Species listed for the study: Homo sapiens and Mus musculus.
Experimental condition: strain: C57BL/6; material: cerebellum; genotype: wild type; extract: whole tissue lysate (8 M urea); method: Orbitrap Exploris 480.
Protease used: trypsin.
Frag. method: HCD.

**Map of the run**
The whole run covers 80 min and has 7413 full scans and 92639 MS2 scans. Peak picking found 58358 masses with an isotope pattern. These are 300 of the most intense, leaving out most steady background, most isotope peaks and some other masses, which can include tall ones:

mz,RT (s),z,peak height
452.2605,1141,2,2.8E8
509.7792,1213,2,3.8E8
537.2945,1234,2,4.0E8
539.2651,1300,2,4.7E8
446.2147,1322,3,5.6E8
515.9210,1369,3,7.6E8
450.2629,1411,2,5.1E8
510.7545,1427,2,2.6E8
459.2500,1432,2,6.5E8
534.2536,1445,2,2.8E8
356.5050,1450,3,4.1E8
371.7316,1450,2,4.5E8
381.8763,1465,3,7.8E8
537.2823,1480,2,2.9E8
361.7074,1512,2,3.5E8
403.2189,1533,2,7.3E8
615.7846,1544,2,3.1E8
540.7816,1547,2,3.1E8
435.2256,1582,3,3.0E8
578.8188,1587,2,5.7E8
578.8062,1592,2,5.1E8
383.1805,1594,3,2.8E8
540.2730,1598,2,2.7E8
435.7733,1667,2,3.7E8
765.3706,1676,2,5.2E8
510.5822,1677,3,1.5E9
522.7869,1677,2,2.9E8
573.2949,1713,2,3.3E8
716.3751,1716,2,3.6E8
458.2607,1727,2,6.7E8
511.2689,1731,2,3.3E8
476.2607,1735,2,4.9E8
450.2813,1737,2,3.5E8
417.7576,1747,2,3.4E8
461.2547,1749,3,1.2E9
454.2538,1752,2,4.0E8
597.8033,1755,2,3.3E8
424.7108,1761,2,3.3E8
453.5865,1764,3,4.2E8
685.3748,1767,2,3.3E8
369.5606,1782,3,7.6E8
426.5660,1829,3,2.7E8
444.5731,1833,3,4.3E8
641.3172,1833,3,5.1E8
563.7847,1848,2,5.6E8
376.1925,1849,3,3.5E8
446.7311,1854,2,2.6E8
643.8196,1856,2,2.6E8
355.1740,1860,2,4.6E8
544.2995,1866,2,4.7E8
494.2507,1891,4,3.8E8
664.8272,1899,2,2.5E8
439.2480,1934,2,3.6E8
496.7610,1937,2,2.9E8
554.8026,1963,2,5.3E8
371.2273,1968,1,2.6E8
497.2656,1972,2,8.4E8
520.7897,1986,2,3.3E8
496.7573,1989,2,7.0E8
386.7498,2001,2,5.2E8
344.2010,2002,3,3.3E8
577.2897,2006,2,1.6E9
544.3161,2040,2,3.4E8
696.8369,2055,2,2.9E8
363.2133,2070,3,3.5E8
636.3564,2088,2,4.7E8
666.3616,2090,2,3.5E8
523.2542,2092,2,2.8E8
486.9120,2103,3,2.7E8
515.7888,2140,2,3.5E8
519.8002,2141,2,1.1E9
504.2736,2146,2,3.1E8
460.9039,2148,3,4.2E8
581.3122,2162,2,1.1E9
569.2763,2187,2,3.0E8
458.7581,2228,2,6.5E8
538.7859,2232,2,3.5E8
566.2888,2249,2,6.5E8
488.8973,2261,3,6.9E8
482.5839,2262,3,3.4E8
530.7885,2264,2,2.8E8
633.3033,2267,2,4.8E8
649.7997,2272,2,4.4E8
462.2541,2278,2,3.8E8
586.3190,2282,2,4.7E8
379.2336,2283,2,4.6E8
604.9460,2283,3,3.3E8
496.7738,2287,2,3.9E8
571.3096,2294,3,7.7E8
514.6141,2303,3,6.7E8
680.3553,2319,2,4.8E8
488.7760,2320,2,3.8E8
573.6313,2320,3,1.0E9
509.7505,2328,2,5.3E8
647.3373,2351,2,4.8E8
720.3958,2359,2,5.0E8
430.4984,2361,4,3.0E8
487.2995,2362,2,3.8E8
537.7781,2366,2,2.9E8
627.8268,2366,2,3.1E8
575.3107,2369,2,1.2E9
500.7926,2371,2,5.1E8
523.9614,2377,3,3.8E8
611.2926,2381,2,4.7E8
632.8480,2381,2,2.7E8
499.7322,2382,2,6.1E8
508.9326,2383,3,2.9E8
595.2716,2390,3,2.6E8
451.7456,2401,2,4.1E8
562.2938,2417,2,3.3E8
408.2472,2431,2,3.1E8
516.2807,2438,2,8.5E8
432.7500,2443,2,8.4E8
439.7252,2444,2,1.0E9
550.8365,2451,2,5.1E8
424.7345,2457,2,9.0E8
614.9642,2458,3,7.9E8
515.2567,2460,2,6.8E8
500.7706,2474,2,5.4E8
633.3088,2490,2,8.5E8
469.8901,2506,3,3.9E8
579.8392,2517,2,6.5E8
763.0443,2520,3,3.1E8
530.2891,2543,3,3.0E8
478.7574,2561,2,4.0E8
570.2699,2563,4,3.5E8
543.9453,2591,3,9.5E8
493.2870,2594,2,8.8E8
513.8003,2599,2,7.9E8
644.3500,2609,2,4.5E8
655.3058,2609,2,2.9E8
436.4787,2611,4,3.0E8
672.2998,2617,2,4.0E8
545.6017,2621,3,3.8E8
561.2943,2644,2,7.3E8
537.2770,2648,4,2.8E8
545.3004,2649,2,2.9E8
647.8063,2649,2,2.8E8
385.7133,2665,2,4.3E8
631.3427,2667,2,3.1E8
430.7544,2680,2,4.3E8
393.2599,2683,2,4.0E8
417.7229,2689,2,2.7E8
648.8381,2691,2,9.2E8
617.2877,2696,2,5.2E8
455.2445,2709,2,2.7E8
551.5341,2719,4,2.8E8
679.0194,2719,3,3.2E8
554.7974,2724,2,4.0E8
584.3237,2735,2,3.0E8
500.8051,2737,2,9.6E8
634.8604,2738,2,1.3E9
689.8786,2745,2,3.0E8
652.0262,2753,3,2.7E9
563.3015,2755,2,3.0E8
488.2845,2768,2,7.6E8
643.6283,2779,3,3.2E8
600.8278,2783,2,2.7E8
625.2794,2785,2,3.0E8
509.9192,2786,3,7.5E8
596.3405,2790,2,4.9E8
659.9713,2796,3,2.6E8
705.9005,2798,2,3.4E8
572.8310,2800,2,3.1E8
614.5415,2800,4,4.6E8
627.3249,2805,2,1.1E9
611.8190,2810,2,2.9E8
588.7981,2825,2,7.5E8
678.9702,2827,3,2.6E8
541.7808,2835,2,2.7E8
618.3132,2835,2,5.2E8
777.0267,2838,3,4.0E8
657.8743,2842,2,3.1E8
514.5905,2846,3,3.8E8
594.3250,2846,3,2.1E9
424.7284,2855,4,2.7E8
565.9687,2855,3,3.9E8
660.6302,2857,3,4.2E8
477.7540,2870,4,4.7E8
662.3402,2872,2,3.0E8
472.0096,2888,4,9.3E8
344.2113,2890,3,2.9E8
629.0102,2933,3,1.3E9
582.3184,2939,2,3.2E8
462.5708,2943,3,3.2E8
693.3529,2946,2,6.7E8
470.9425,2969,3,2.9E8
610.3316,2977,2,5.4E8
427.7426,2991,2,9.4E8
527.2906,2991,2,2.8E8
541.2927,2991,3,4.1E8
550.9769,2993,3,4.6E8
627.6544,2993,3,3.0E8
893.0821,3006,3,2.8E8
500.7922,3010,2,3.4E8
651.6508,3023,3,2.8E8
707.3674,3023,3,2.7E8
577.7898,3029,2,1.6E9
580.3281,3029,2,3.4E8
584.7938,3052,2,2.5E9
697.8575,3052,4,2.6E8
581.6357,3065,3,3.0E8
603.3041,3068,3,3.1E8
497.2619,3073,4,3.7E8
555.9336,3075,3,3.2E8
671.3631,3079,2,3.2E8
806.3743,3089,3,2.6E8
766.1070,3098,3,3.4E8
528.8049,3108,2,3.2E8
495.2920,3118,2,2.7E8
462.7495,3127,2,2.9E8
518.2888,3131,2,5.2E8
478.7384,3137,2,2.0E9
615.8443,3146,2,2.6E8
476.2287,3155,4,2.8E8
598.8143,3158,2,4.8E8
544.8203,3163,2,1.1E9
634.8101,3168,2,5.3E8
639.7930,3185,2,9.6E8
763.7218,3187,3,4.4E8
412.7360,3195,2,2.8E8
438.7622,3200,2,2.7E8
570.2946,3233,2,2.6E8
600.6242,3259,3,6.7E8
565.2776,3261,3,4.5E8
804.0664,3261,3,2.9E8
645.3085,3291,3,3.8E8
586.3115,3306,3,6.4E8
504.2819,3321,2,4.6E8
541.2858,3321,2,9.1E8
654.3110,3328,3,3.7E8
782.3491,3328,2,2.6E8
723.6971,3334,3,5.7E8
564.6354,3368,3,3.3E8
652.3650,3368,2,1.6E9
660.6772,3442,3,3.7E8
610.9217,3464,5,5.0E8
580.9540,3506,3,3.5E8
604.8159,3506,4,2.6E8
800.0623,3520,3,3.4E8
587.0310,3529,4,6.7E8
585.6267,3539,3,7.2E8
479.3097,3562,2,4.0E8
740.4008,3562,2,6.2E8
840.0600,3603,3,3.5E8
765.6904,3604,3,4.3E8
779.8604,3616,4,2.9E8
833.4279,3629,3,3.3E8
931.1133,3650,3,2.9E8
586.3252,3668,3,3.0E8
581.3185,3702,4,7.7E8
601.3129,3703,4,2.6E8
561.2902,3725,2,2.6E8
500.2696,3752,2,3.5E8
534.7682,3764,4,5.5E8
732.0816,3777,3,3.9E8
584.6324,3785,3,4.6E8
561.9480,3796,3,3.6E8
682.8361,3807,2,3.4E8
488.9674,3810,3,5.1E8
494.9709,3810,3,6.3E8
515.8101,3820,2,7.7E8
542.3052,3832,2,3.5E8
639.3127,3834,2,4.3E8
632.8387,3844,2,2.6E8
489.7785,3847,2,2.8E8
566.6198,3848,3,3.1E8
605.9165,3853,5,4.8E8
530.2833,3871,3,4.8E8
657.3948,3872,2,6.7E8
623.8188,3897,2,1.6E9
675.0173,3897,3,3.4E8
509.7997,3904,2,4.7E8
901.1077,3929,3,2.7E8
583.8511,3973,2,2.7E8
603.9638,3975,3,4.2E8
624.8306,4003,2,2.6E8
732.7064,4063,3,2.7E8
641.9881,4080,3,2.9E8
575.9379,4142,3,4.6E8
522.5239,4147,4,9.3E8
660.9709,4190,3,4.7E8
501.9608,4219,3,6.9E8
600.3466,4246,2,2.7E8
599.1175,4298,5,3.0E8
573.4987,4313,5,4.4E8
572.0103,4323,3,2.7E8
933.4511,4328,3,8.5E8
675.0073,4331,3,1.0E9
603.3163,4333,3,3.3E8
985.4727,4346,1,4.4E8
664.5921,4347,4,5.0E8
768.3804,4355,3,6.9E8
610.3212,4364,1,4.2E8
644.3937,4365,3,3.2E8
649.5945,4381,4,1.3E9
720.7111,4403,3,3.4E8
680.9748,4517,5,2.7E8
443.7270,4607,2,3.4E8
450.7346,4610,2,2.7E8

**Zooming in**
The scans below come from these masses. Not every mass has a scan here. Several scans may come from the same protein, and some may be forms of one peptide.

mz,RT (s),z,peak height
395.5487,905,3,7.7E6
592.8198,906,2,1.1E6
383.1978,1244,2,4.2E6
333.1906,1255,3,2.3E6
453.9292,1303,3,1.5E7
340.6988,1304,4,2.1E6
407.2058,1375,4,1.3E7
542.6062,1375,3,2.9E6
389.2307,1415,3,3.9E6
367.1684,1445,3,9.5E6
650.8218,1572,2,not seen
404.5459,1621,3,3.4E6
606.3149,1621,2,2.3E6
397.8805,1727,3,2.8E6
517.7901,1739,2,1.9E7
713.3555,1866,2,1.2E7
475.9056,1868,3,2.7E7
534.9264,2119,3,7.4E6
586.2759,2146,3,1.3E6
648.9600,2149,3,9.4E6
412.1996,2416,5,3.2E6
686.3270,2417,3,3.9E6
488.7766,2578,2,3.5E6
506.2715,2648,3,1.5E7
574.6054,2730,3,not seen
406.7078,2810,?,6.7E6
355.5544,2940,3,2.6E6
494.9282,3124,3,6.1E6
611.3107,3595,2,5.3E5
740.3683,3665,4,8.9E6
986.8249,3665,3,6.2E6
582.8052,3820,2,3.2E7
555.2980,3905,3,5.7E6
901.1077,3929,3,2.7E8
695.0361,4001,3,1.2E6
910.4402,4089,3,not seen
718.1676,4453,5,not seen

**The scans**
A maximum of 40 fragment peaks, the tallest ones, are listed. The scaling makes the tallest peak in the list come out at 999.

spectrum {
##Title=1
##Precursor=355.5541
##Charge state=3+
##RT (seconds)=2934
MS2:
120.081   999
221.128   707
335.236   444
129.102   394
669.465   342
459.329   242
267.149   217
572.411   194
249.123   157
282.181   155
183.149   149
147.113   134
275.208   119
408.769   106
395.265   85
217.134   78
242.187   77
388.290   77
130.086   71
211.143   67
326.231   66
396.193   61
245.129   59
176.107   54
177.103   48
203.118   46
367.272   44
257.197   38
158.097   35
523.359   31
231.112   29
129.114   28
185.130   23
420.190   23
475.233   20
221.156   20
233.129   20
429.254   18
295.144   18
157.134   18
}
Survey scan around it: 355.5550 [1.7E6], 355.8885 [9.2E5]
Peptide: TFFPLALKK, probability 99%
Labelled peaks:
y(1): 147.11
y(2): 275.21
y(3): 388.29
y(4): 459.33
y(5): 572.41
y(6): 669.47
y(6)^2: 335.24
y(7)^2: 408.77
b(2): 249.12
b(3): 396.19
y(1)-18: 129.10
y(1)-17: 130.09
y(2)-18: 257.20
b(2)-18: 231.11
b(4)-18: 475.23
a(2): 221.13
int. LA-28: 157.13
int. PL-28: 183.15
int. LA: 185.13
int. PL: 211.14
int. FP-28: 217.13
int. LK: 242.19
int. FP: 245.13
int. FF-28: 267.15
int. PLA: 282.18
int. FF: 295.14
int. PLAL: 395.27
int. PLALK: 523.36
imm. F: 120.08

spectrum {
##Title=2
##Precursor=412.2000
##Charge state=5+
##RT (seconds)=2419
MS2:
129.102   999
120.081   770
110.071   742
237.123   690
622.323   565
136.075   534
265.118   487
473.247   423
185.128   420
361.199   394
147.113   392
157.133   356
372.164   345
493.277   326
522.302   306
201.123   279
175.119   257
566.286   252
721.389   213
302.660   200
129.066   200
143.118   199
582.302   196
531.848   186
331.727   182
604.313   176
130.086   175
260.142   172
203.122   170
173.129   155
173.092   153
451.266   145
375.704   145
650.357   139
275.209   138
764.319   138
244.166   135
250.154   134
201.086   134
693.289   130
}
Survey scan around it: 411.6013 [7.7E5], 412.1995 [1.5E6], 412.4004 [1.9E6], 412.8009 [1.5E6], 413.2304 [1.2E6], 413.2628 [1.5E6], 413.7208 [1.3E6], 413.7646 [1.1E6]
Peptide: LAEQAERYDEMVESMKK, probability 90%
Labelled peaks:
y(1): 147.11
y(2): 275.21
y(4): 493.28
y(5): 622.32
y(6): 721.39
y(6)^2: 361.20
b(2): 185.13
y(1)-18: 129.10
y(1)-17: 130.09
y(5)-18: 604.31
y(5)-18^2: 302.66
a(2): 157.13
imm. Y: 136.08

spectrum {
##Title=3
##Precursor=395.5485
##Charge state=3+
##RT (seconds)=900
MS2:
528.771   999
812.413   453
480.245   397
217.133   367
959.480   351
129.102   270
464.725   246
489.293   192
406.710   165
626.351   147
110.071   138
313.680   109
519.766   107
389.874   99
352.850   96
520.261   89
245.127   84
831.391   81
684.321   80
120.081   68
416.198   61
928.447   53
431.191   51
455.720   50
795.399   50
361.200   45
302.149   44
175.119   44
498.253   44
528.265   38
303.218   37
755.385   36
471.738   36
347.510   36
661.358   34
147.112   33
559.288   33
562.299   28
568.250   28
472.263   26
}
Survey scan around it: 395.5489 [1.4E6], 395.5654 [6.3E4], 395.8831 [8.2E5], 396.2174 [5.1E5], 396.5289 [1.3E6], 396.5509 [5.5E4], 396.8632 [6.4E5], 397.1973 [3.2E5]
Peptide: KPFGEHWRK, probability 99%
Labelled peaks:
y(1): 147.11
y(2): 303.22
y(3): 489.29
y(4): 626.35
y(4)^2: 313.68
y(5): 755.39
y(6): 812.41
y(6)^2: 406.71
y(7): 959.48
y(7)^2: 480.25
y(8)^2: 528.77
y(8)^3: 352.85
b(5): 559.29
b(8)^2: 519.77
y(1)-18: 129.10
y(3)-17: 472.26
y(7)-17^2: 471.74
y(8)-17^2: 520.26
parent-17^3: 389.87
int. PF-28: 217.13
int. PF: 245.13
int. PFG: 302.15
int. PFGE: 431.19
int. PFGEH: 568.25
imm. H: 110.07
imm. F: 120.08

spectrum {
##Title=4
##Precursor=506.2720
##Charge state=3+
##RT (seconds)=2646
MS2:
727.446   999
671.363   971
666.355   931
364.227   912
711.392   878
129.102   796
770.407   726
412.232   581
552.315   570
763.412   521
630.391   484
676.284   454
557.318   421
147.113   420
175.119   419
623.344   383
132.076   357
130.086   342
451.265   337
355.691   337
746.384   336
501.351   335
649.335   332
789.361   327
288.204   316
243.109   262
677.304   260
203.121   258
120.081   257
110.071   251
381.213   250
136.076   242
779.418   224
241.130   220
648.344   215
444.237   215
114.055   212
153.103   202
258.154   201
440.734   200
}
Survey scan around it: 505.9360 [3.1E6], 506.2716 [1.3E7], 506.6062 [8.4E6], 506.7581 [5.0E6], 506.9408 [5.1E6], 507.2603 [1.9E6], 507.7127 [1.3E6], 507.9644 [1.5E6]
Peptide: TRWLNT[-18.0106]PNTYLR, probability 90%
Labelled peaks:
y(1): 175.12
y(2): 288.20
y(3): 451.27
y(4): 552.32
y(5): 666.36
y(6): 763.41
b(2): 258.15
b(3): 444.24
b(4): 557.32
b(5): 671.36
y(5)-18: 648.34
y(5)-17: 649.34
y(6)-17: 746.38
b(2)-17: 241.13
imm. Y: 136.08

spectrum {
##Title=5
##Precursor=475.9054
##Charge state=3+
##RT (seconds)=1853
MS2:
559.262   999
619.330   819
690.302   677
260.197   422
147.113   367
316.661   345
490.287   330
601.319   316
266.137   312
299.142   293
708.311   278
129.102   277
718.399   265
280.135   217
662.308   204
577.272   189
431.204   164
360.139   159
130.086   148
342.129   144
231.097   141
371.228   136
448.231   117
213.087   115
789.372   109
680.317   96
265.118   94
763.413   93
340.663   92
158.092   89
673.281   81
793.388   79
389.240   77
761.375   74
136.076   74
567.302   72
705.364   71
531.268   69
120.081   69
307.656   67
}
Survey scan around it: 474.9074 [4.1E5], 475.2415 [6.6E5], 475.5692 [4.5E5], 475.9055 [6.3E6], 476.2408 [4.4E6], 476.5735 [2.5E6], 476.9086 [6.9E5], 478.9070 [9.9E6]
Peptide: EYRQMVETELK, probability 99%
Labelled peaks:
y(1): 147.11
y(2): 260.20
y(3): 389.24
y(4): 490.29
y(5): 619.33
y(6): 718.40
y(9)^2: 567.30
b(4): 577.27
b(5): 708.31
y(1)-18: 129.10
y(1)-17: 130.09
y(3)-18: 371.23
y(5)-18: 601.32
b(3)-18: 431.20
b(4)-18: 559.26
b(4)-18^2: 280.14
b(5)-18: 690.30
b(6)-18: 789.37
a(2): 265.12
a(5): 680.32
int. ET-18: 213.09
int. ET: 231.10
int. ETE-18: 342.13
int. ETE: 360.14
int. YRQ: 448.23
imm. Y: 136.08

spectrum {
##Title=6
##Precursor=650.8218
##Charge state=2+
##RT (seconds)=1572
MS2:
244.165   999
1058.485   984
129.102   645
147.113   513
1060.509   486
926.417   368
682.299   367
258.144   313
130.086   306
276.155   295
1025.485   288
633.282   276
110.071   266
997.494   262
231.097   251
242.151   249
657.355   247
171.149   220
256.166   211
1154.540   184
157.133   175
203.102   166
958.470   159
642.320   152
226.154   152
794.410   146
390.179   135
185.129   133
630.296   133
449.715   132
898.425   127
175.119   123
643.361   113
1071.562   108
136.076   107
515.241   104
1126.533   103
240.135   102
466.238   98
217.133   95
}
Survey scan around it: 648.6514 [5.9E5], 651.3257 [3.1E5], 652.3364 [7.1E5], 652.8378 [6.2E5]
Peptide: TRYTC[+57.0215]PFVEK, probability 99%
Labelled peaks:
y(1): 147.11
y(2): 276.16
b(5): 682.30
b(6)^2: 390.18
b(7): 926.42
b(8): 1025.49
b(9): 1154.54
y(1)-18: 129.10
y(1)-17: 130.09
y(2)-18: 258.14
a(7): 898.43
a(8): 997.49
a(9): 1126.53
imm. Y: 136.08

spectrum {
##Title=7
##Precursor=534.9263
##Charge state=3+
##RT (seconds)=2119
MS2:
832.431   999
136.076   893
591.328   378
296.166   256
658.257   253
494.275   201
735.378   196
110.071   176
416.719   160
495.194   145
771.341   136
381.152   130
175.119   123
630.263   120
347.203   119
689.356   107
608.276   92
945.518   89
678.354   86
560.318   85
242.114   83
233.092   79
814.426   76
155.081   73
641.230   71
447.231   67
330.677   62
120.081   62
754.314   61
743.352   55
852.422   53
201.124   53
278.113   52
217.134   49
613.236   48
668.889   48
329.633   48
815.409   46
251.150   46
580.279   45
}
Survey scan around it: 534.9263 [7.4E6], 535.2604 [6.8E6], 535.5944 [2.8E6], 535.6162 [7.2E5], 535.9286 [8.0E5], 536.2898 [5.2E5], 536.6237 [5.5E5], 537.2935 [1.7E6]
Peptide: YNDQHIPGSPFTAR, probability 99%
Labelled peaks:
y(1): 175.12
y(3): 347.20
y(4): 494.28
y(5): 591.33
y(5)^2: 296.17
y(6): 678.35
y(7): 735.38
y(8): 832.43
y(8)^2: 416.72
y(9): 945.52
b(2): 278.11
b(5): 658.26
b(5)^2: 329.63
b(6): 771.34
y(6)-18^2: 330.68
y(8)-18: 814.43
y(8)-17: 815.41
b(5)-17: 641.23
b(6)-17: 754.31
a(5): 630.26
a(6): 743.35
int. PG: 155.08
int. PGS: 242.11
int. HI: 251.15
int. DQH: 381.15
int. NDQH: 495.19
imm. H: 110.07
imm. F: 120.08
imm. Y: 136.08

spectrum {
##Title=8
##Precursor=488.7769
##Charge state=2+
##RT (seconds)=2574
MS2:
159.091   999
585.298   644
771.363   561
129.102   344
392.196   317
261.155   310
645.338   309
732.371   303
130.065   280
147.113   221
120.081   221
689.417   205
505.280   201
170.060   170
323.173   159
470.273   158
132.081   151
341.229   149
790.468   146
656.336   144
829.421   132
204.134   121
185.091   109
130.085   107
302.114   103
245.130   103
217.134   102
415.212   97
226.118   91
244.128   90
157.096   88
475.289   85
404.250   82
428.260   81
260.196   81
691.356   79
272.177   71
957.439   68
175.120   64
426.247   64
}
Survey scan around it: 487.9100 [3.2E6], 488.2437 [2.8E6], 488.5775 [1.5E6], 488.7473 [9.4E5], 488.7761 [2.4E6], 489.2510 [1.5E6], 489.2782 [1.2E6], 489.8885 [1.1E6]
Peptide: WTTLASIGK, probability 99%
Labelled peaks:
y(1): 147.11
y(2): 204.13
y(4): 404.25
y(5): 475.29
y(7): 689.42
y(8): 790.47
y(1)-18: 129.10
y(1)-17: 130.09
imm. W: 159.09
Likely also present: RAIEDADWIMNK (3+, m/z 487.91): y(2) 261.16, b(3) 341.23, y(3) 392.20, b(4) 470.27, y(4) 505.28, b(5) 585.30, b(6) 656.34, y(5) 691.36, b(7) 771.36, b(8) 957.44

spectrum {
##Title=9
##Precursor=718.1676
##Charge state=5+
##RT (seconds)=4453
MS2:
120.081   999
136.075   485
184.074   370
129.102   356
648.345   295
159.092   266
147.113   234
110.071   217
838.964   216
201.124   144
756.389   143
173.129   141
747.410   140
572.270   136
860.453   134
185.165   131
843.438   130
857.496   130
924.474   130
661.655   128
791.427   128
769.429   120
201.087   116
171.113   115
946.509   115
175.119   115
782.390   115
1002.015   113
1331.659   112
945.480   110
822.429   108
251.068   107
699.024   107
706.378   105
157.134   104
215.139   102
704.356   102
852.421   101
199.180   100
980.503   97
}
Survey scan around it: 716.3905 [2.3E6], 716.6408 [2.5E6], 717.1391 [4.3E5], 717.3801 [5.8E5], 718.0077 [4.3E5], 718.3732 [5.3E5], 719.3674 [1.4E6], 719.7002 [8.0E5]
Peptide: AKGGEEPLPEGLFWLLVTGQMPTEEQVSWLSR picked at isotope +2, probability 60%
Labelled peaks:
y(1): 175.12
y(5): 648.35
y(6): 747.41
y(11): 1331.66
b(6): 572.27
b(8): 782.39
b(14)^2: 756.39
b(3)-18^2: 120.08
b(16)-18^2: 860.45
imm. W: 159.09

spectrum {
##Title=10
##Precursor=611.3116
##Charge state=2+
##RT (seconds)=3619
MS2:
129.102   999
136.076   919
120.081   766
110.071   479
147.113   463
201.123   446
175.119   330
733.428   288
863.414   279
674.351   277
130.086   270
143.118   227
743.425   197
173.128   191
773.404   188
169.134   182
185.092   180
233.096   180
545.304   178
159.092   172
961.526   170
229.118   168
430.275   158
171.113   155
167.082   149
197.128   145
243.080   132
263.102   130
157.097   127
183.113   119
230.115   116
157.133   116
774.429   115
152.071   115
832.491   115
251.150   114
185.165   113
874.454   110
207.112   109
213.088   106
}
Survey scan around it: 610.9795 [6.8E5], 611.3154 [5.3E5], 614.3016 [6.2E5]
Peptide: EMEVWISSLK, probability 90%
Labelled peaks:
y(1): 147.11
y(6): 733.43
y(7): 832.49
y(8): 961.53
y(1)-18: 129.10
y(1)-17: 130.09
b(2)-18: 243.08
a(2): 233.10
imm. W: 159.09

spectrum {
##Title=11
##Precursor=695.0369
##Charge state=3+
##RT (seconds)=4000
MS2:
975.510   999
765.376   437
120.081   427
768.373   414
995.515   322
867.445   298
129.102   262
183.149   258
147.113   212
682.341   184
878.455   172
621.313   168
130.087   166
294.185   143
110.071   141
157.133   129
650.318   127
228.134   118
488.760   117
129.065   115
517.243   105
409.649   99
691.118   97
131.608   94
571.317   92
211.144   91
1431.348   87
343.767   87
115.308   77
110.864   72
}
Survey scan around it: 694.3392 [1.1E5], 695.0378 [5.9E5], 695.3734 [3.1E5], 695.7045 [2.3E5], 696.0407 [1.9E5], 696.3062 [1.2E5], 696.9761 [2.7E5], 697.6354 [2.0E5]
Peptide: LNHNAAFVQIPIGLEGDFK, probability 99%
Labelled peaks:
y(1): 147.11
y(2): 294.19
y(7): 765.38
y(8): 878.46
y(9): 975.51
b(2): 228.13
b(6): 621.31
b(7): 768.37
b(8): 867.45
b(9): 995.52
y(1)-18: 129.10
y(1)-17: 130.09
int. IP-28: 183.15
int. IP: 211.14
imm. H: 110.07
imm. F: 120.08

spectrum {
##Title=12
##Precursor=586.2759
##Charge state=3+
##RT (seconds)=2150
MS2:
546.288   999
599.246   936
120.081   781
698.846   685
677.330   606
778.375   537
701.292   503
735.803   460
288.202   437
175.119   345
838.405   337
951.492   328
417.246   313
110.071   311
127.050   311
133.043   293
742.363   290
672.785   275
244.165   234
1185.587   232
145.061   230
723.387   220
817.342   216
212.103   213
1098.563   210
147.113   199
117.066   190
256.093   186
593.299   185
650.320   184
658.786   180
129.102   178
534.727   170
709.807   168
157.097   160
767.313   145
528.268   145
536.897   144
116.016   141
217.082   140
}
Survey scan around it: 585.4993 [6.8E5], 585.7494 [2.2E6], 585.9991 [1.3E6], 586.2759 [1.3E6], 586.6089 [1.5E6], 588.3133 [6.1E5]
Peptide: GSESPNSFLDQEYRK, probability 99%
Labelled peaks:
y(1): 147.11
y(6): 838.41
y(7): 951.49
y(8): 1098.56
y(9): 1185.59
y(9)^2: 593.30
y(10)^2: 650.32
y(11)^2: 698.85
y(12)^2: 742.36
b(2): 145.06
y(1)-18: 129.10
b(2)-18: 127.05
b(3)-18: 256.09
a(2): 117.07
imm. F: 120.08

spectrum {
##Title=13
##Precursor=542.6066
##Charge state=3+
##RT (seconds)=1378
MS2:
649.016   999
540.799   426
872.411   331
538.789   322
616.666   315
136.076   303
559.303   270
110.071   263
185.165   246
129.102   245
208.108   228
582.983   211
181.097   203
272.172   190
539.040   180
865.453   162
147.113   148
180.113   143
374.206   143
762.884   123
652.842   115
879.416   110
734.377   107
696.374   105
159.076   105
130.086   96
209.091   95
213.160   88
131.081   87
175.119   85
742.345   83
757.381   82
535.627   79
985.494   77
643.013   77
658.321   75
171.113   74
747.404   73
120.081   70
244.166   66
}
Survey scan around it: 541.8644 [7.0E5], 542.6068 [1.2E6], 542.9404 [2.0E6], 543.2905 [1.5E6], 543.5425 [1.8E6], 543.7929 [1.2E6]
Peptide: TGYTYRHPFVQEK, probability 99%
Labelled peaks:
y(1): 147.11
y(6): 747.40
y(6)^2: 374.21
y(10)^2: 652.84
y(11)^2: 734.38
y(12)^2: 762.88
b(2): 159.08
b(6): 742.35
b(7): 879.42
y(1)-18: 129.10
y(1)-17: 130.09
a(2): 131.08
imm. H: 110.07
imm. F: 120.08
imm. Y: 136.08

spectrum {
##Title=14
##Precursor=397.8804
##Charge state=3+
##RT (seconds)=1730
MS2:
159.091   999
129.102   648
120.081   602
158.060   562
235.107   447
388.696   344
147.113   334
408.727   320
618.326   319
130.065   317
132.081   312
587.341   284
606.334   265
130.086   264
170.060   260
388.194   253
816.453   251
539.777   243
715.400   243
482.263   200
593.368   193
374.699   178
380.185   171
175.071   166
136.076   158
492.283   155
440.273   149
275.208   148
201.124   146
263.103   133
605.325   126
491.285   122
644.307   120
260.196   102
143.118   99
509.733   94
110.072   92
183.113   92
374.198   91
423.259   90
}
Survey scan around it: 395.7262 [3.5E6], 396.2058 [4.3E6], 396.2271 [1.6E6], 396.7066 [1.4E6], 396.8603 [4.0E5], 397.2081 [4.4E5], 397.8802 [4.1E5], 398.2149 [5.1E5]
Peptide: LDFTQFHRK, probability 99%
Labelled peaks:
y(1): 147.11
y(3): 440.27
y(4): 587.34
y(5): 715.40
y(6): 816.45
y(6)^2: 408.73
y(7)^2: 482.26
y(8)^2: 539.78
y(1)-18: 129.10
y(1)-17: 130.09
a(2): 201.12
imm. H: 110.07
imm. F: 120.08

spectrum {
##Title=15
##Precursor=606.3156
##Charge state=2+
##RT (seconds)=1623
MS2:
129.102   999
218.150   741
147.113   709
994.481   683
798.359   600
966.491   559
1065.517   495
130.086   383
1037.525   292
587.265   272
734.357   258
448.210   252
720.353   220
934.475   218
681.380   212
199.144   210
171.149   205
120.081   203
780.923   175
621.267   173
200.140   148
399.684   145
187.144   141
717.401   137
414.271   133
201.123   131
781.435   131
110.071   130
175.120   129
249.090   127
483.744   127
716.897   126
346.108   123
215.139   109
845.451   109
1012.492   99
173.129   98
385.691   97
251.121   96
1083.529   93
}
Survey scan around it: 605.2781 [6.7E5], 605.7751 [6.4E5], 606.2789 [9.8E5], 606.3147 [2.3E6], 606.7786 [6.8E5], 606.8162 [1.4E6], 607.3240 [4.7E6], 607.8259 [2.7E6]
Peptide: FMERYAPVAK, probability 90%
Labelled peaks:
y(1): 147.11
y(2): 218.15
y(4): 414.27
b(6): 798.36
b(6)^2: 399.68
b(7)^2: 448.21
b(8): 994.48
b(9): 1065.52
y(1)-18: 129.10
y(1)-17: 130.09
y(2)-18: 200.14
y(2)-17: 201.12
a(2): 251.12
a(8): 966.49
a(9): 1037.53
imm. F: 120.08

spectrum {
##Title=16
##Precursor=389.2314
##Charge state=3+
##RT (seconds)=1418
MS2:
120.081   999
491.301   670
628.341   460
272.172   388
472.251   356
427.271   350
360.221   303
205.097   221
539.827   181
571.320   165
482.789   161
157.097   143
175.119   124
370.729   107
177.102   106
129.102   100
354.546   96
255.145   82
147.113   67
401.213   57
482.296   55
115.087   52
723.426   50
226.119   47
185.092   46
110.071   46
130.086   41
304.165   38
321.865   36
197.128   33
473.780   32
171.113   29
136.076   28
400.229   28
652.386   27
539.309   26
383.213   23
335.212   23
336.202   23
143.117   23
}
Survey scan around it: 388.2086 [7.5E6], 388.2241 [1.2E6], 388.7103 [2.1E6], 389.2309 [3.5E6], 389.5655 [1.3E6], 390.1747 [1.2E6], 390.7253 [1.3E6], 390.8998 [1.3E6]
Peptide: SPQLALRQPR, probability 99%
Labelled peaks:
y(1): 175.12
y(2): 272.17
y(3): 400.23
y(5)^2: 335.21
y(6)^2: 370.73
y(7)^2: 427.27
y(8)^2: 491.30
y(9)^2: 539.83
y(9)^3: 360.22
b(2): 185.09
y(2)-17: 255.15
y(4)-17: 539.31
y(5)-17: 652.39
y(6)-17: 723.43
y(8)-17^2: 482.79
a(2): 157.10
int. PQ: 226.12

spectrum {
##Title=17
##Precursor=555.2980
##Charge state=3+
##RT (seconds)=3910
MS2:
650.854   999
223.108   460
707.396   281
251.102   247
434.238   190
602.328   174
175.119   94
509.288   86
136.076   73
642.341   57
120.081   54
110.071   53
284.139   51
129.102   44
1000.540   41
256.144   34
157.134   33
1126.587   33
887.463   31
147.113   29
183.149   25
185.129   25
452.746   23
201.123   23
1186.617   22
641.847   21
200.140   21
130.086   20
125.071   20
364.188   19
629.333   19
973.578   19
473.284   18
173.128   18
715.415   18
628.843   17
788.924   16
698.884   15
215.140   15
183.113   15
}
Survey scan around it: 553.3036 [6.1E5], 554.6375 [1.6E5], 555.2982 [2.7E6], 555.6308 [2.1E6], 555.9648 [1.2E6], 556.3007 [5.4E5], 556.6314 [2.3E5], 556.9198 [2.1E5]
Peptide: SYLPWLTERLTER, probability 99%
Labelled peaks:
y(1): 175.12
y(7)^2: 452.75
y(8)^2: 509.29
y(9)^2: 602.33
y(10)^2: 650.85
y(10)^3: 434.24
y(11)^2: 707.40
y(12)^2: 788.92
b(2): 251.10
b(3): 364.19
y(7)-17: 887.46
y(8)-17: 1000.54
y(9)-17: 1186.62
y(10)-18^2: 641.85
y(10)-17^2: 642.34
y(11)-17^2: 698.88
a(2): 223.11
int. LT: 215.14
int. PW-28: 256.14
int. PW: 284.14
imm. Y: 136.08

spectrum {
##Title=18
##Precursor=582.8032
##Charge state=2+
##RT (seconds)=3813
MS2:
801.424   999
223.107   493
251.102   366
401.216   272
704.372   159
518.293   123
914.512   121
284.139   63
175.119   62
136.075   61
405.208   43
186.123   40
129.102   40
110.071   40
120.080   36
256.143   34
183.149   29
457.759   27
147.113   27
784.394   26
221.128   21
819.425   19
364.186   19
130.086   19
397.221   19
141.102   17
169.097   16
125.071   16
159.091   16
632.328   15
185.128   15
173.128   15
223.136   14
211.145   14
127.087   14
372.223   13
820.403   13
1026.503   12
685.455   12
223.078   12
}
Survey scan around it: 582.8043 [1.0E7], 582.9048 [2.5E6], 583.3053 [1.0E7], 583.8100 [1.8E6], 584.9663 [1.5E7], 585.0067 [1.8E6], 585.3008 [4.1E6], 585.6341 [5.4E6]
Relative to scan 17, the neutral mass is about 499.28 Da lighter. Recurring here: scan 17's b(2), b(3) and y(1). Shifted by that mass, divided by the ion's charge: scan 17's y(10)^2 to 401.22 (y(6)^2 here), y(11)^2 to 457.76 (y(7)^2 here).
Peptide: SYLPWLTER, probability 99%
Labelled peaks:
y(1): 175.12
y(3): 405.21
y(4): 518.29
y(5): 704.37
y(6): 801.42
y(6)^2: 401.22
y(7): 914.51
y(7)^2: 457.76
b(2): 251.10
b(3): 364.19
y(6)-17: 784.39
a(2): 223.11
int. LP-28: 183.15
int. LP: 211.15
int. PW-28: 256.14
int. PW: 284.14
int. LPW: 397.22
imm. Y: 136.08
imm. W: 159.09

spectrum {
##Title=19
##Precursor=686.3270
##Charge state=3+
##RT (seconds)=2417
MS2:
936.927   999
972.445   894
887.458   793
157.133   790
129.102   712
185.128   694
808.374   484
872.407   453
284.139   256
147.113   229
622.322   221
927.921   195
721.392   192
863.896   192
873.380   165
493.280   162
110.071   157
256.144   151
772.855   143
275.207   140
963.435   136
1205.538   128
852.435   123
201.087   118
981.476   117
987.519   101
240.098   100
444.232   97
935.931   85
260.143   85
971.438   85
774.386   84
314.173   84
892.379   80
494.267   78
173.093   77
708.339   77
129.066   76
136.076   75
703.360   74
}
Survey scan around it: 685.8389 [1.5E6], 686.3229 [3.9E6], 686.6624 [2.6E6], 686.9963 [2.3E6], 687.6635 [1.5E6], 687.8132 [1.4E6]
Same neutral mass as scan 2, at another charge and at about the same time. Recurring here: that scan's b(2), y(1), y(2), y(4), y(5) and y(6).
Peptide: LAEQAERYDEMVESMKK, probability 99%
Labelled peaks:
y(1): 147.11
y(2): 275.21
y(4): 493.28
y(5): 622.32
y(6): 721.39
y(7): 852.44
y(8): 981.48
y(11)^2: 708.34
y(12)^2: 772.86
y(13)^2: 808.37
y(14)^2: 872.41
y(15)^2: 936.93
y(16)^2: 972.45
b(2): 185.13
b(3): 314.17
b(10): 1205.54
y(1)-18: 129.10
y(14)-17^2: 863.90
y(15)-18^2: 927.92
y(16)-18^2: 963.44
a(2): 157.13
int. AE-28: 173.09
int. AE: 201.09
int. MK: 260.14
imm. Y: 136.08

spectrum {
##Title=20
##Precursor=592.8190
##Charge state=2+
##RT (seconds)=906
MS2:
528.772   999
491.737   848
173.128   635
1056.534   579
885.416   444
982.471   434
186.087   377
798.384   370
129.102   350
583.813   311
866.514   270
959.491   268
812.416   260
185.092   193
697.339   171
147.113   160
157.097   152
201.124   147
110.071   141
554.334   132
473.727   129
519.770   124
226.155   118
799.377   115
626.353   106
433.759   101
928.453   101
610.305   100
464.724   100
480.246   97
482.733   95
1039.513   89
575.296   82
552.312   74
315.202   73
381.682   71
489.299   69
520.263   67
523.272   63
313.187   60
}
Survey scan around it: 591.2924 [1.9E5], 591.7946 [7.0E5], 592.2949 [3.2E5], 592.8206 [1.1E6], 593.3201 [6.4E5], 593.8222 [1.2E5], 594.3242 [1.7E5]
Same neutral mass as scan 3, at another charge and at about the same time. The peaks in common include scan 3's b(8)^2, y(1), y(3), y(4), y(6), y(7), y(7)^2 and y(8)^2.
Peptide: KPFGEHWRK, probability 99%
Labelled peaks:
y(1): 147.11
y(3): 489.30
y(4): 626.35
y(6): 812.42
y(7): 959.49
y(7)^2: 480.25
y(8): 1056.53
y(8)^2: 528.77
b(2): 226.16
b(8)^2: 519.77
y(1)-18: 129.10
y(8)-17: 1039.51
y(8)-17^2: 520.26
parent-18^2: 583.81
imm. H: 110.07

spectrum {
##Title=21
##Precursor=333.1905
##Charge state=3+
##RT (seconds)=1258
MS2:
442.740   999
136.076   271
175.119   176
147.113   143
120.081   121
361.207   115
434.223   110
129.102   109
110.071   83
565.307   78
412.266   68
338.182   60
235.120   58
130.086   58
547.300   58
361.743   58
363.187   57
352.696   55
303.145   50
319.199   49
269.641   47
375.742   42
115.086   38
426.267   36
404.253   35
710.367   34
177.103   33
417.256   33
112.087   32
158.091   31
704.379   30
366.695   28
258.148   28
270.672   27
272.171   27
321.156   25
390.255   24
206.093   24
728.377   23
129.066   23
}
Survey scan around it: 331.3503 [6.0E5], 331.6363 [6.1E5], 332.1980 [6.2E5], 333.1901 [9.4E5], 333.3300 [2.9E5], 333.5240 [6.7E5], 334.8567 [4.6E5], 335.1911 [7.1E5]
Peptide: IYRNLYR, probability 99%
Labelled peaks:
y(1): 175.12
y(2): 338.18
y(4): 565.31
y(5)^2: 361.21
y(6)^2: 442.74
b(4): 547.30
y(1)-17: 158.09
y(2)-17: 321.16
y(5)-17: 704.38
y(5)-17^2: 352.70
y(6)-17^2: 434.22
imm. R-17: 112.09
imm. Y: 136.08

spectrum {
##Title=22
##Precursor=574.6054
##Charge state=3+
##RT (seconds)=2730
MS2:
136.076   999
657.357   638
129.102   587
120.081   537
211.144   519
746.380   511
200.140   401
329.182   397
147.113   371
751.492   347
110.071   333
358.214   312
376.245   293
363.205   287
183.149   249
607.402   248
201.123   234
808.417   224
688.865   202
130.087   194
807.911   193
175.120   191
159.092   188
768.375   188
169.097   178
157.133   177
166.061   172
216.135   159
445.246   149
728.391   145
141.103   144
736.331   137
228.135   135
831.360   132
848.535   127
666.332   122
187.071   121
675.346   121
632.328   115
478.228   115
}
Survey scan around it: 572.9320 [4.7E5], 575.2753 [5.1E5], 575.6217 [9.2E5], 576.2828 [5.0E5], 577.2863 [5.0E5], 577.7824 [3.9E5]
Peptide: WVSDVDEYAPEGVQK, probability 90%
Labelled peaks:
y(1): 147.11
y(4)^2: 216.14
y(6): 657.36
y(6)^2: 329.18
y(7): 728.39
y(14)^2: 768.38
b(7): 831.36
y(1)-18: 129.10
y(1)-17: 130.09
imm. Y: 136.08
imm. W: 159.09

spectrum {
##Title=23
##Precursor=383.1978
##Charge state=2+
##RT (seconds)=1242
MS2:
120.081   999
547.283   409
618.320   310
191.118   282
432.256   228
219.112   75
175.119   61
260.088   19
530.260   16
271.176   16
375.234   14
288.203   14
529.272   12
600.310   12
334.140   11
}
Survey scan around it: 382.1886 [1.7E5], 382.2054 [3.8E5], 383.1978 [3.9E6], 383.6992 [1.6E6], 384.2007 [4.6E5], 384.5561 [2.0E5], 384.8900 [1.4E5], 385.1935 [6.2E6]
Peptide: FADGSIR, probability 99%
Labelled peaks:
y(1): 175.12
y(2): 288.20
y(3): 375.23
y(4): 432.26
y(5): 547.28
y(6): 618.32
b(2): 219.11
b(3): 334.14
y(2)-17: 271.18
y(5)-18: 529.27
y(5)-17: 530.26
y(6)-18: 600.31
a(2): 191.12
int. DGS: 260.09
imm. F: 120.08

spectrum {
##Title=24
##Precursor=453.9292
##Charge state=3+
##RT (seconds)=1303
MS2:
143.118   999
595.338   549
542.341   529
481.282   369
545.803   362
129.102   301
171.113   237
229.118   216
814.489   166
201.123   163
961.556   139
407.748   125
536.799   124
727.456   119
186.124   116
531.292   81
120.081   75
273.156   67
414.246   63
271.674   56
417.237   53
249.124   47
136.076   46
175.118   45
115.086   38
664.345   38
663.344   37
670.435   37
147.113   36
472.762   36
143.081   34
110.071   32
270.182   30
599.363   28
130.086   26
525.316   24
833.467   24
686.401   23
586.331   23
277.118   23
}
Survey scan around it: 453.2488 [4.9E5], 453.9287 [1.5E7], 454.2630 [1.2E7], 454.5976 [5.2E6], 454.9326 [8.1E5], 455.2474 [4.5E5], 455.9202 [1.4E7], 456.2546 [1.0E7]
Peptide: GIVEFSGKPAARK, probability 99%
Labelled peaks:
y(1): 147.11
y(5): 542.34
y(5)^2: 271.67
y(6): 670.44
y(7): 727.46
y(8): 814.49
y(8)^2: 407.75
y(9): 961.56
y(9)^2: 481.28
y(10)^2: 545.80
y(11)^2: 595.34
b(2): 171.11
b(3): 270.18
y(1)-18: 129.10
y(1)-17: 130.09
y(5)-17: 525.32
y(10)-18^2: 536.80
y(11)-18^2: 586.33
a(2): 143.12
int. AA-28: 115.09
int. AA: 143.08
int. GK: 186.12
int. VE-28: 201.12
int. VE: 229.12
int. EF-28: 249.12
int. SGK: 273.16
int. EF: 277.12
imm. F: 120.08

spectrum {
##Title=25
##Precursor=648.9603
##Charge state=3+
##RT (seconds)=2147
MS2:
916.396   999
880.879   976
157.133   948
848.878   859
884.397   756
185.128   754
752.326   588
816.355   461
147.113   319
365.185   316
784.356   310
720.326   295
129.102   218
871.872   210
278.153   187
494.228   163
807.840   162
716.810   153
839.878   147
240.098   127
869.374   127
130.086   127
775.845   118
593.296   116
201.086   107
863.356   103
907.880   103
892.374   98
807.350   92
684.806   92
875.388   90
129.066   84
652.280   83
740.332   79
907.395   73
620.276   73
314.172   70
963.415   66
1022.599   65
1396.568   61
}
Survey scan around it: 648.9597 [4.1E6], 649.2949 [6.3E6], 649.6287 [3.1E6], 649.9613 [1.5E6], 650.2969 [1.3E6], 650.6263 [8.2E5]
Compared with scan 19, this peptide measures about 112.10 Da lighter. Shared peaks include scan 19's b(2), b(3) and y(1). Shifted by that mass, divided by the ion's charge: scan 19's y(7) to 740.33 (y(6) here), y(8) to 869.37 (y(7) here), y(11)^2 to 652.28 (y(10)^2 here), y(12)^2 to 716.81 (y(11)^2 here), y(13)^2 to 752.33 (y(12)^2 here).
Peptide: LAEQAERYDEM[+15.9949]VESMK, probability 99%
Labelled peaks:
y(1): 147.11
y(2): 278.15
y(3): 365.19
y(4): 494.23
y(5): 593.30
y(6): 740.33
y(7): 869.37
y(10)^2: 652.28
y(11)^2: 716.81
y(12)^2: 752.33
y(13)^2: 816.36
y(14)^2: 880.88
y(15)^2: 916.40
b(2): 185.13
b(3): 314.17
y(1)-18: 129.10
y(1)-17: 130.09
y(11)-64^2: 684.81
y(12)-64^2: 720.33
y(13)-64^2: 784.36
y(13)-18^2: 807.35
y(13)-17^2: 807.84
y(14)-64^2: 848.88
y(14)-18^2: 871.87
y(15)-64^2: 884.40
y(15)-18^2: 907.40
y(15)-17^2: 907.88
a(2): 157.13
int. AE: 201.09

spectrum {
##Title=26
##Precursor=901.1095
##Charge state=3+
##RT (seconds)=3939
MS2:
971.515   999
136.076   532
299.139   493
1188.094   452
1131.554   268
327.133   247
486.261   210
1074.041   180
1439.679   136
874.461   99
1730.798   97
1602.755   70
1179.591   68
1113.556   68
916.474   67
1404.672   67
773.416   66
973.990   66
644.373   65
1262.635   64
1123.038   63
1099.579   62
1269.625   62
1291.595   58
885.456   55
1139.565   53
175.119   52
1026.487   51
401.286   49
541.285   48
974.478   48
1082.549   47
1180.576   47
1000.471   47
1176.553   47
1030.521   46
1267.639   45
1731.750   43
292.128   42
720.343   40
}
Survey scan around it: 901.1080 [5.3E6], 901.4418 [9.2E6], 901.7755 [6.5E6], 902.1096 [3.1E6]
Peptide: YYLDSLDRIGAGDYQPTEQDILR, probability 99%
Labelled peaks:
y(1): 175.12
y(3): 401.29
y(5): 644.37
y(6): 773.42
y(7): 874.46
y(8): 971.52
y(8)^2: 486.26
y(9): 1099.58
y(10): 1262.64
y(16)^2: 916.47
y(17)^2: 973.99
y(18)^2: 1030.52
y(19)^2: 1074.04
y(20)^2: 1131.55
y(21)^2: 1188.09
y(22)^2: 1269.63
b(2): 327.13
b(8): 1026.49
b(9): 1139.57
b(11): 1267.64
b(13): 1439.68
b(13)^2: 720.34
b(14): 1602.76
b(15): 1730.80
y(9)-17: 1082.55
y(9)-18^2: 541.29
y(20)-17^2: 1123.04
a(2): 299.14
int. YQ: 292.13
imm. Y: 136.08

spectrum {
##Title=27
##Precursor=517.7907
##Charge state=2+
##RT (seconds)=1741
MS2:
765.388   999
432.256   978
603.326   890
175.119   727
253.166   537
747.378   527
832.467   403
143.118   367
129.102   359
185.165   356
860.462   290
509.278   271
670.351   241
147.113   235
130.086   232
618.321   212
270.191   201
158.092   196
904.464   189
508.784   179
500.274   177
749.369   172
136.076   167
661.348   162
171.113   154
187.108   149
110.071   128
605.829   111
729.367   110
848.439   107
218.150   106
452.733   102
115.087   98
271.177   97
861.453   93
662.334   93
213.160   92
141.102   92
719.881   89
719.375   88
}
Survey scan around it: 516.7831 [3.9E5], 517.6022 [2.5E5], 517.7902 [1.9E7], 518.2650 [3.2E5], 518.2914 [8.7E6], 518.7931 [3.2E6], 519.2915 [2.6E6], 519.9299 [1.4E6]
Relative to scan 23, this peptide measures about 269.19 Da heavier. Shared peaks include that scan's y(1), y(4) and y(6). Moved by the same mass: scan 23's b(3) to 603.33 (b(5) here).
Peptide: LRFADGSIR, probability 99%
Labelled peaks:
y(1): 175.12
y(4): 432.26
y(6): 618.32
y(7): 765.39
b(2): 270.19
b(5): 603.33
b(7): 747.38
b(8): 860.46
y(1)-17: 158.09
y(2)-17: 271.18
y(8)-17: 904.46
y(8)-17^2: 452.73
b(2)-17: 253.17
b(7)-18: 729.37
a(8): 832.47
parent-18^2: 508.78
parent-17^2: 509.28

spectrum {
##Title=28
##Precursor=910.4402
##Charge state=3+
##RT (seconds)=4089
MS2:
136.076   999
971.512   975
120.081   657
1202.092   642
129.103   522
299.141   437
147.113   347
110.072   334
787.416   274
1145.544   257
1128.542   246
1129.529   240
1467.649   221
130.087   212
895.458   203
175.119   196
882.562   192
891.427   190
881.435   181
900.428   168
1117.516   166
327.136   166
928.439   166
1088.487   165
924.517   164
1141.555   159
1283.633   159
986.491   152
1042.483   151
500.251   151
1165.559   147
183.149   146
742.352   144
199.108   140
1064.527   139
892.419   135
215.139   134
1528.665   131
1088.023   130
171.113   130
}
Peptide: YYLDS[+27.9949]LDRIGAGDYQPTEQDILR, probability 35%
Labelled peaks:
y(1): 175.12
y(8): 971.51
y(19)^2: 1088.02
y(20)^2: 1145.54
y(21)^2: 1202.09
y(22)^2: 1283.63
b(2): 327.14
b(13): 1467.65
b(16)^2: 928.44
a(2): 299.14
int. IG: 171.11
int. PT: 199.11
imm. Y: 136.08

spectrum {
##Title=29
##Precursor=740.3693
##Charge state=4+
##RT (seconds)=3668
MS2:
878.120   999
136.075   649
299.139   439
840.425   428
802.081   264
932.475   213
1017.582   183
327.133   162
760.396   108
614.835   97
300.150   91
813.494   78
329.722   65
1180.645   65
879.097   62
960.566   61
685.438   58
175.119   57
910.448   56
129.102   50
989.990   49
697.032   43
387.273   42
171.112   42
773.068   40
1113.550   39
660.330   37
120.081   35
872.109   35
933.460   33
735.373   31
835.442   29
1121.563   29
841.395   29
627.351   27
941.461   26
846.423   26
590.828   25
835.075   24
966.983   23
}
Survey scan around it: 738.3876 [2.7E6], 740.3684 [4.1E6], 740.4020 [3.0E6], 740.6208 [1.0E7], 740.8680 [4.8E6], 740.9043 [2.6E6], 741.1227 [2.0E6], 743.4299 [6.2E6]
Relative to scan 26, the neutral mass is about 257.14 Da heavier. Shared peaks include scan 26's b(2) and y(1). Moved by the same mass, divided by the ion's charge: scan 26's y(8)^2 to 614.84 (y(10)^2 here).
Peptide: YYLDSLDRIGAGDYQPTEQDILRTR, probability 99%
Labelled peaks:
y(1): 175.12
y(5)^2: 329.72
y(10)^2: 614.84
y(12)^2: 760.40
y(14)^2: 846.42
y(16)^2: 910.45
y(17)^2: 966.98
y(18)^3: 697.03
y(19)^3: 735.37
y(20)^3: 773.07
y(21)^3: 802.08
y(22)^3: 840.43
y(23)^3: 878.12
y(24)^3: 932.48
b(2): 327.13
b(9)-18: 1121.56
a(2): 299.14
imm. Y: 136.08
Likely also present: LGEYGFQNAILVR (2+, m/z 740.40): b(2) 171.11, y(3) 387.27, y(6) 685.44, y(7) 813.49, y(8) 960.57, y(9) 1017.58, y(10) 1180.65

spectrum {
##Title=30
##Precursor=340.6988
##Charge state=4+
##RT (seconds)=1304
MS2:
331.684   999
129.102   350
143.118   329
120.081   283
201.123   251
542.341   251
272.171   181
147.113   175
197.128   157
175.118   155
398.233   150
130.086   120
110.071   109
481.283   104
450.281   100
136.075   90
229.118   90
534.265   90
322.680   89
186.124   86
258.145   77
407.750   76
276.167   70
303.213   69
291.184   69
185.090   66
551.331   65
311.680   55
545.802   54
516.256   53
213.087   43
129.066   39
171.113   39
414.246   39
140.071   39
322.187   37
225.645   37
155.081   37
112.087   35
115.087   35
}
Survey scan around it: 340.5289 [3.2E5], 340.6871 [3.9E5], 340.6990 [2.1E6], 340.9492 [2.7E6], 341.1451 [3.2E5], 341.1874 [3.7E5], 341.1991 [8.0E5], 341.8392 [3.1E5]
The same neutral mass as scan 24, in a different charge state and at about the same time. The peaks in common include that scan's b(2), y(1), y(5), y(8)^2, y(9)^2 and y(10)^2.
Peptide: GIVEFSGKPAARK, probability 99%
Labelled peaks:
y(1): 147.11
y(2): 303.21
y(5): 542.34
y(8)^2: 407.75
y(8)^3: 272.17
y(9)^2: 481.28
y(10)^2: 545.80
b(2): 171.11
y(1)-18: 129.10
y(1)-17: 130.09
a(2): 143.12
imm. R-17: 112.09
imm. F: 120.08

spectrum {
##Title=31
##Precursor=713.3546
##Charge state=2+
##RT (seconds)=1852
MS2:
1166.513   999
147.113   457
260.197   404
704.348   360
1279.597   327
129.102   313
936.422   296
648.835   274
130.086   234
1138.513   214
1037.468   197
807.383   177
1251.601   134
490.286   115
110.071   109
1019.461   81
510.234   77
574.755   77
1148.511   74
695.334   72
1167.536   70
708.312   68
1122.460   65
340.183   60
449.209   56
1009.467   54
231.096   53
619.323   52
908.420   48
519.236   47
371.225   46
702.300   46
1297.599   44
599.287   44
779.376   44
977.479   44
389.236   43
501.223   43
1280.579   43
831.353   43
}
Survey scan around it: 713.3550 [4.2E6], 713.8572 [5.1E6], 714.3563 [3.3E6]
Same neutral mass as scan 5, at another charge and at about the same time. The peaks in common include that scan's b(5), y(1), y(2), y(3), y(4) and y(5).
Peptide: EYRQMVETELK, probability 99%
Labelled peaks:
y(1): 147.11
y(2): 260.20
y(3): 389.24
y(4): 490.29
y(5): 619.32
y(10)^2: 648.84
b(3): 449.21
b(5): 708.31
b(6): 807.38
b(7): 936.42
b(8): 1037.47
b(8)^2: 519.24
b(9): 1166.51
b(10): 1279.60
y(1)-18: 129.10
y(1)-17: 130.09
y(3)-18: 371.23
b(8)-18: 1019.46
b(8)-18^2: 510.23
b(9)-18: 1148.51
b(9)-18^2: 574.76
a(9): 1138.51
a(10): 1251.60
parent-18^2: 704.35
int. ET: 231.10

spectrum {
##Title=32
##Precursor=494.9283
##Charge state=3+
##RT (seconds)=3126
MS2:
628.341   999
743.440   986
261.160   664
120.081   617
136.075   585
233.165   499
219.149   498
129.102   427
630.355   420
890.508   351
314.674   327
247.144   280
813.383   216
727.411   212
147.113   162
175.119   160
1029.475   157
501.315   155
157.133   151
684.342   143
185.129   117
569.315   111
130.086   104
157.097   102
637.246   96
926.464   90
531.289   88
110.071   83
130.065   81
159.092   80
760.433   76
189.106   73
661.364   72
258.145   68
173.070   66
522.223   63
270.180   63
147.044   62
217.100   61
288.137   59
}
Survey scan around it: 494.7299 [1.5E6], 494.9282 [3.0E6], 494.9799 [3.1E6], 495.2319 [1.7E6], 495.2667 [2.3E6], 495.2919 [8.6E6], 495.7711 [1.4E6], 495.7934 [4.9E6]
Peptide: GVIALCIEDGSIHR, probability 98%
Labelled peaks:
y(1): 175.12
y(5): 569.32
y(6): 684.34
y(7): 813.38
y(8): 926.46
y(9): 1029.48
b(2): 157.10
b(3): 270.18
a(2): 129.10
imm. H: 110.07

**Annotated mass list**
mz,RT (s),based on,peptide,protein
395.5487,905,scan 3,KPFGEHWRK,Sdha
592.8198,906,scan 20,KPFGEHWRK,Sdha
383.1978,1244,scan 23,FADGSIR,Sdha
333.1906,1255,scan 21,IYRNLYR,Cs
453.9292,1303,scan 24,GIVEFSGKPAARK,Nono
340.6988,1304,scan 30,GIVEFSGKPAARK,Nono
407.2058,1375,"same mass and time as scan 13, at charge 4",TGYTYRHPFVQEK,Add2
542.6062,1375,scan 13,TGYTYRHPFVQEK,Add2
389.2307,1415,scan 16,SPQLALRQPR,Ubxn6
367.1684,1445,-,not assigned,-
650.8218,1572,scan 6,TRYTC[+57.0215]PFVEK,Pitpnm1
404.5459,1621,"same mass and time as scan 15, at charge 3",FMERYAPVAK,Sdha
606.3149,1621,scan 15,FMERYAPVAK,Sdha
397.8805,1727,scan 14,LDFTQFHRK,Ctif
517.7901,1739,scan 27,LRFADGSIR,Sdha
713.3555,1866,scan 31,EYRQMVETELK,Ywhae
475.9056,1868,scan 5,EYRQMVETELK,Ywhae
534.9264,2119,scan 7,YNDQHIPGSPFTAR,Flna
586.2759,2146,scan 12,GSESPNSFLDQEYRK,Cnksr2
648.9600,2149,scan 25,LAEQAERYDEM[+15.9949]VESMK,Ywhae
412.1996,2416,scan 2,LAEQAERYDEMVESMKK,Ywhae
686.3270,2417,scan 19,LAEQAERYDEMVESMKK,Ywhae
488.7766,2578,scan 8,WTTLASIGK,Dgkh (or a close relative)
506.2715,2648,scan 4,TRWLNT[-18.0106]PNTYLR,Add2
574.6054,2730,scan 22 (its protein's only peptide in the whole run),WVSDVDEYAPEGVQK,Rab15 (rests on one peptide)
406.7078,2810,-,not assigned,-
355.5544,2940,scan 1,TFFPLALKK,Zc2hc1a
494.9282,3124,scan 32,GVIALCIEDGSIHR,Sdha
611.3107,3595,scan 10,EMEVWISSLK,Dgkh
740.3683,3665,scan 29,YYLDSLDRIGAGDYQPTEQDILRTR,Gnao1
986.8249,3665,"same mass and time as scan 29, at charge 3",YYLDSLDRIGAGDYQPTEQDILRTR,Gnao1
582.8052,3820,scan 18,SYLPWLTER,Dao
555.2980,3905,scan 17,SYLPWLTERLTER,Dao
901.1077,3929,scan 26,YYLDSLDRIGAGDYQPTEQDILR,Gnao1
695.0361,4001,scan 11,LNHNAAFVQIPIGLEGDFK,Gfm1
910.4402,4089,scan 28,YYLDS[+27.9949]LDRIGAGDYQPTEQDILR (only a guess),"Gnao1, if the peptide is right"
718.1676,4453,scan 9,AKGGEEPLPEGLFWLLVTGQMPTEEQVSWLSR picked at isotope +2 (uncertain),"Cs, if the peptide is right"

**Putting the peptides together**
- Scans 2, 5, 19, 25 and 31: 3 peptides of 14-3-3 protein epsilon (Ywhae, P62259). These scans cover residues 13-29 and 84-94 of its 255 residues.
- Scans 3, 15, 20, 23, 27 and 32: 5 peptides of Succinate dehydrogenase [ubiquinone] flavoprotein subunit, mitochondrial (Sdha, Q8K2B3). These scans cover residues 233-246, 326-335, 499-507 and 616-624 of its 664 residues.
- Scans 4 and 13: 2 peptides of Beta-adducin (Add2, Q9QYB8). These scans cover residues 379-391 and 431-442 of its 725 residues.
- Scans 8 and 10: 2 peptides of Diacylglycerol kinase eta (Dgkh, D3YXJ0). These scans cover residues 142-151 and 224-232 of its 1211 residues. 1 of the peptides could also come from a close relative.
- Scans 17 and 18: 2 peptides of D-amino-acid oxidase (Dao, P18894). These scans cover residues 142-154 of its 345 residues.
- Scans 26 and 29: 2 peptides of Guanine nucleotide-binding protein G(o) subunit alpha (Gnao1, P18872). These scans cover residues 155-179 of its 354 residues. Scan 28 may belong here too.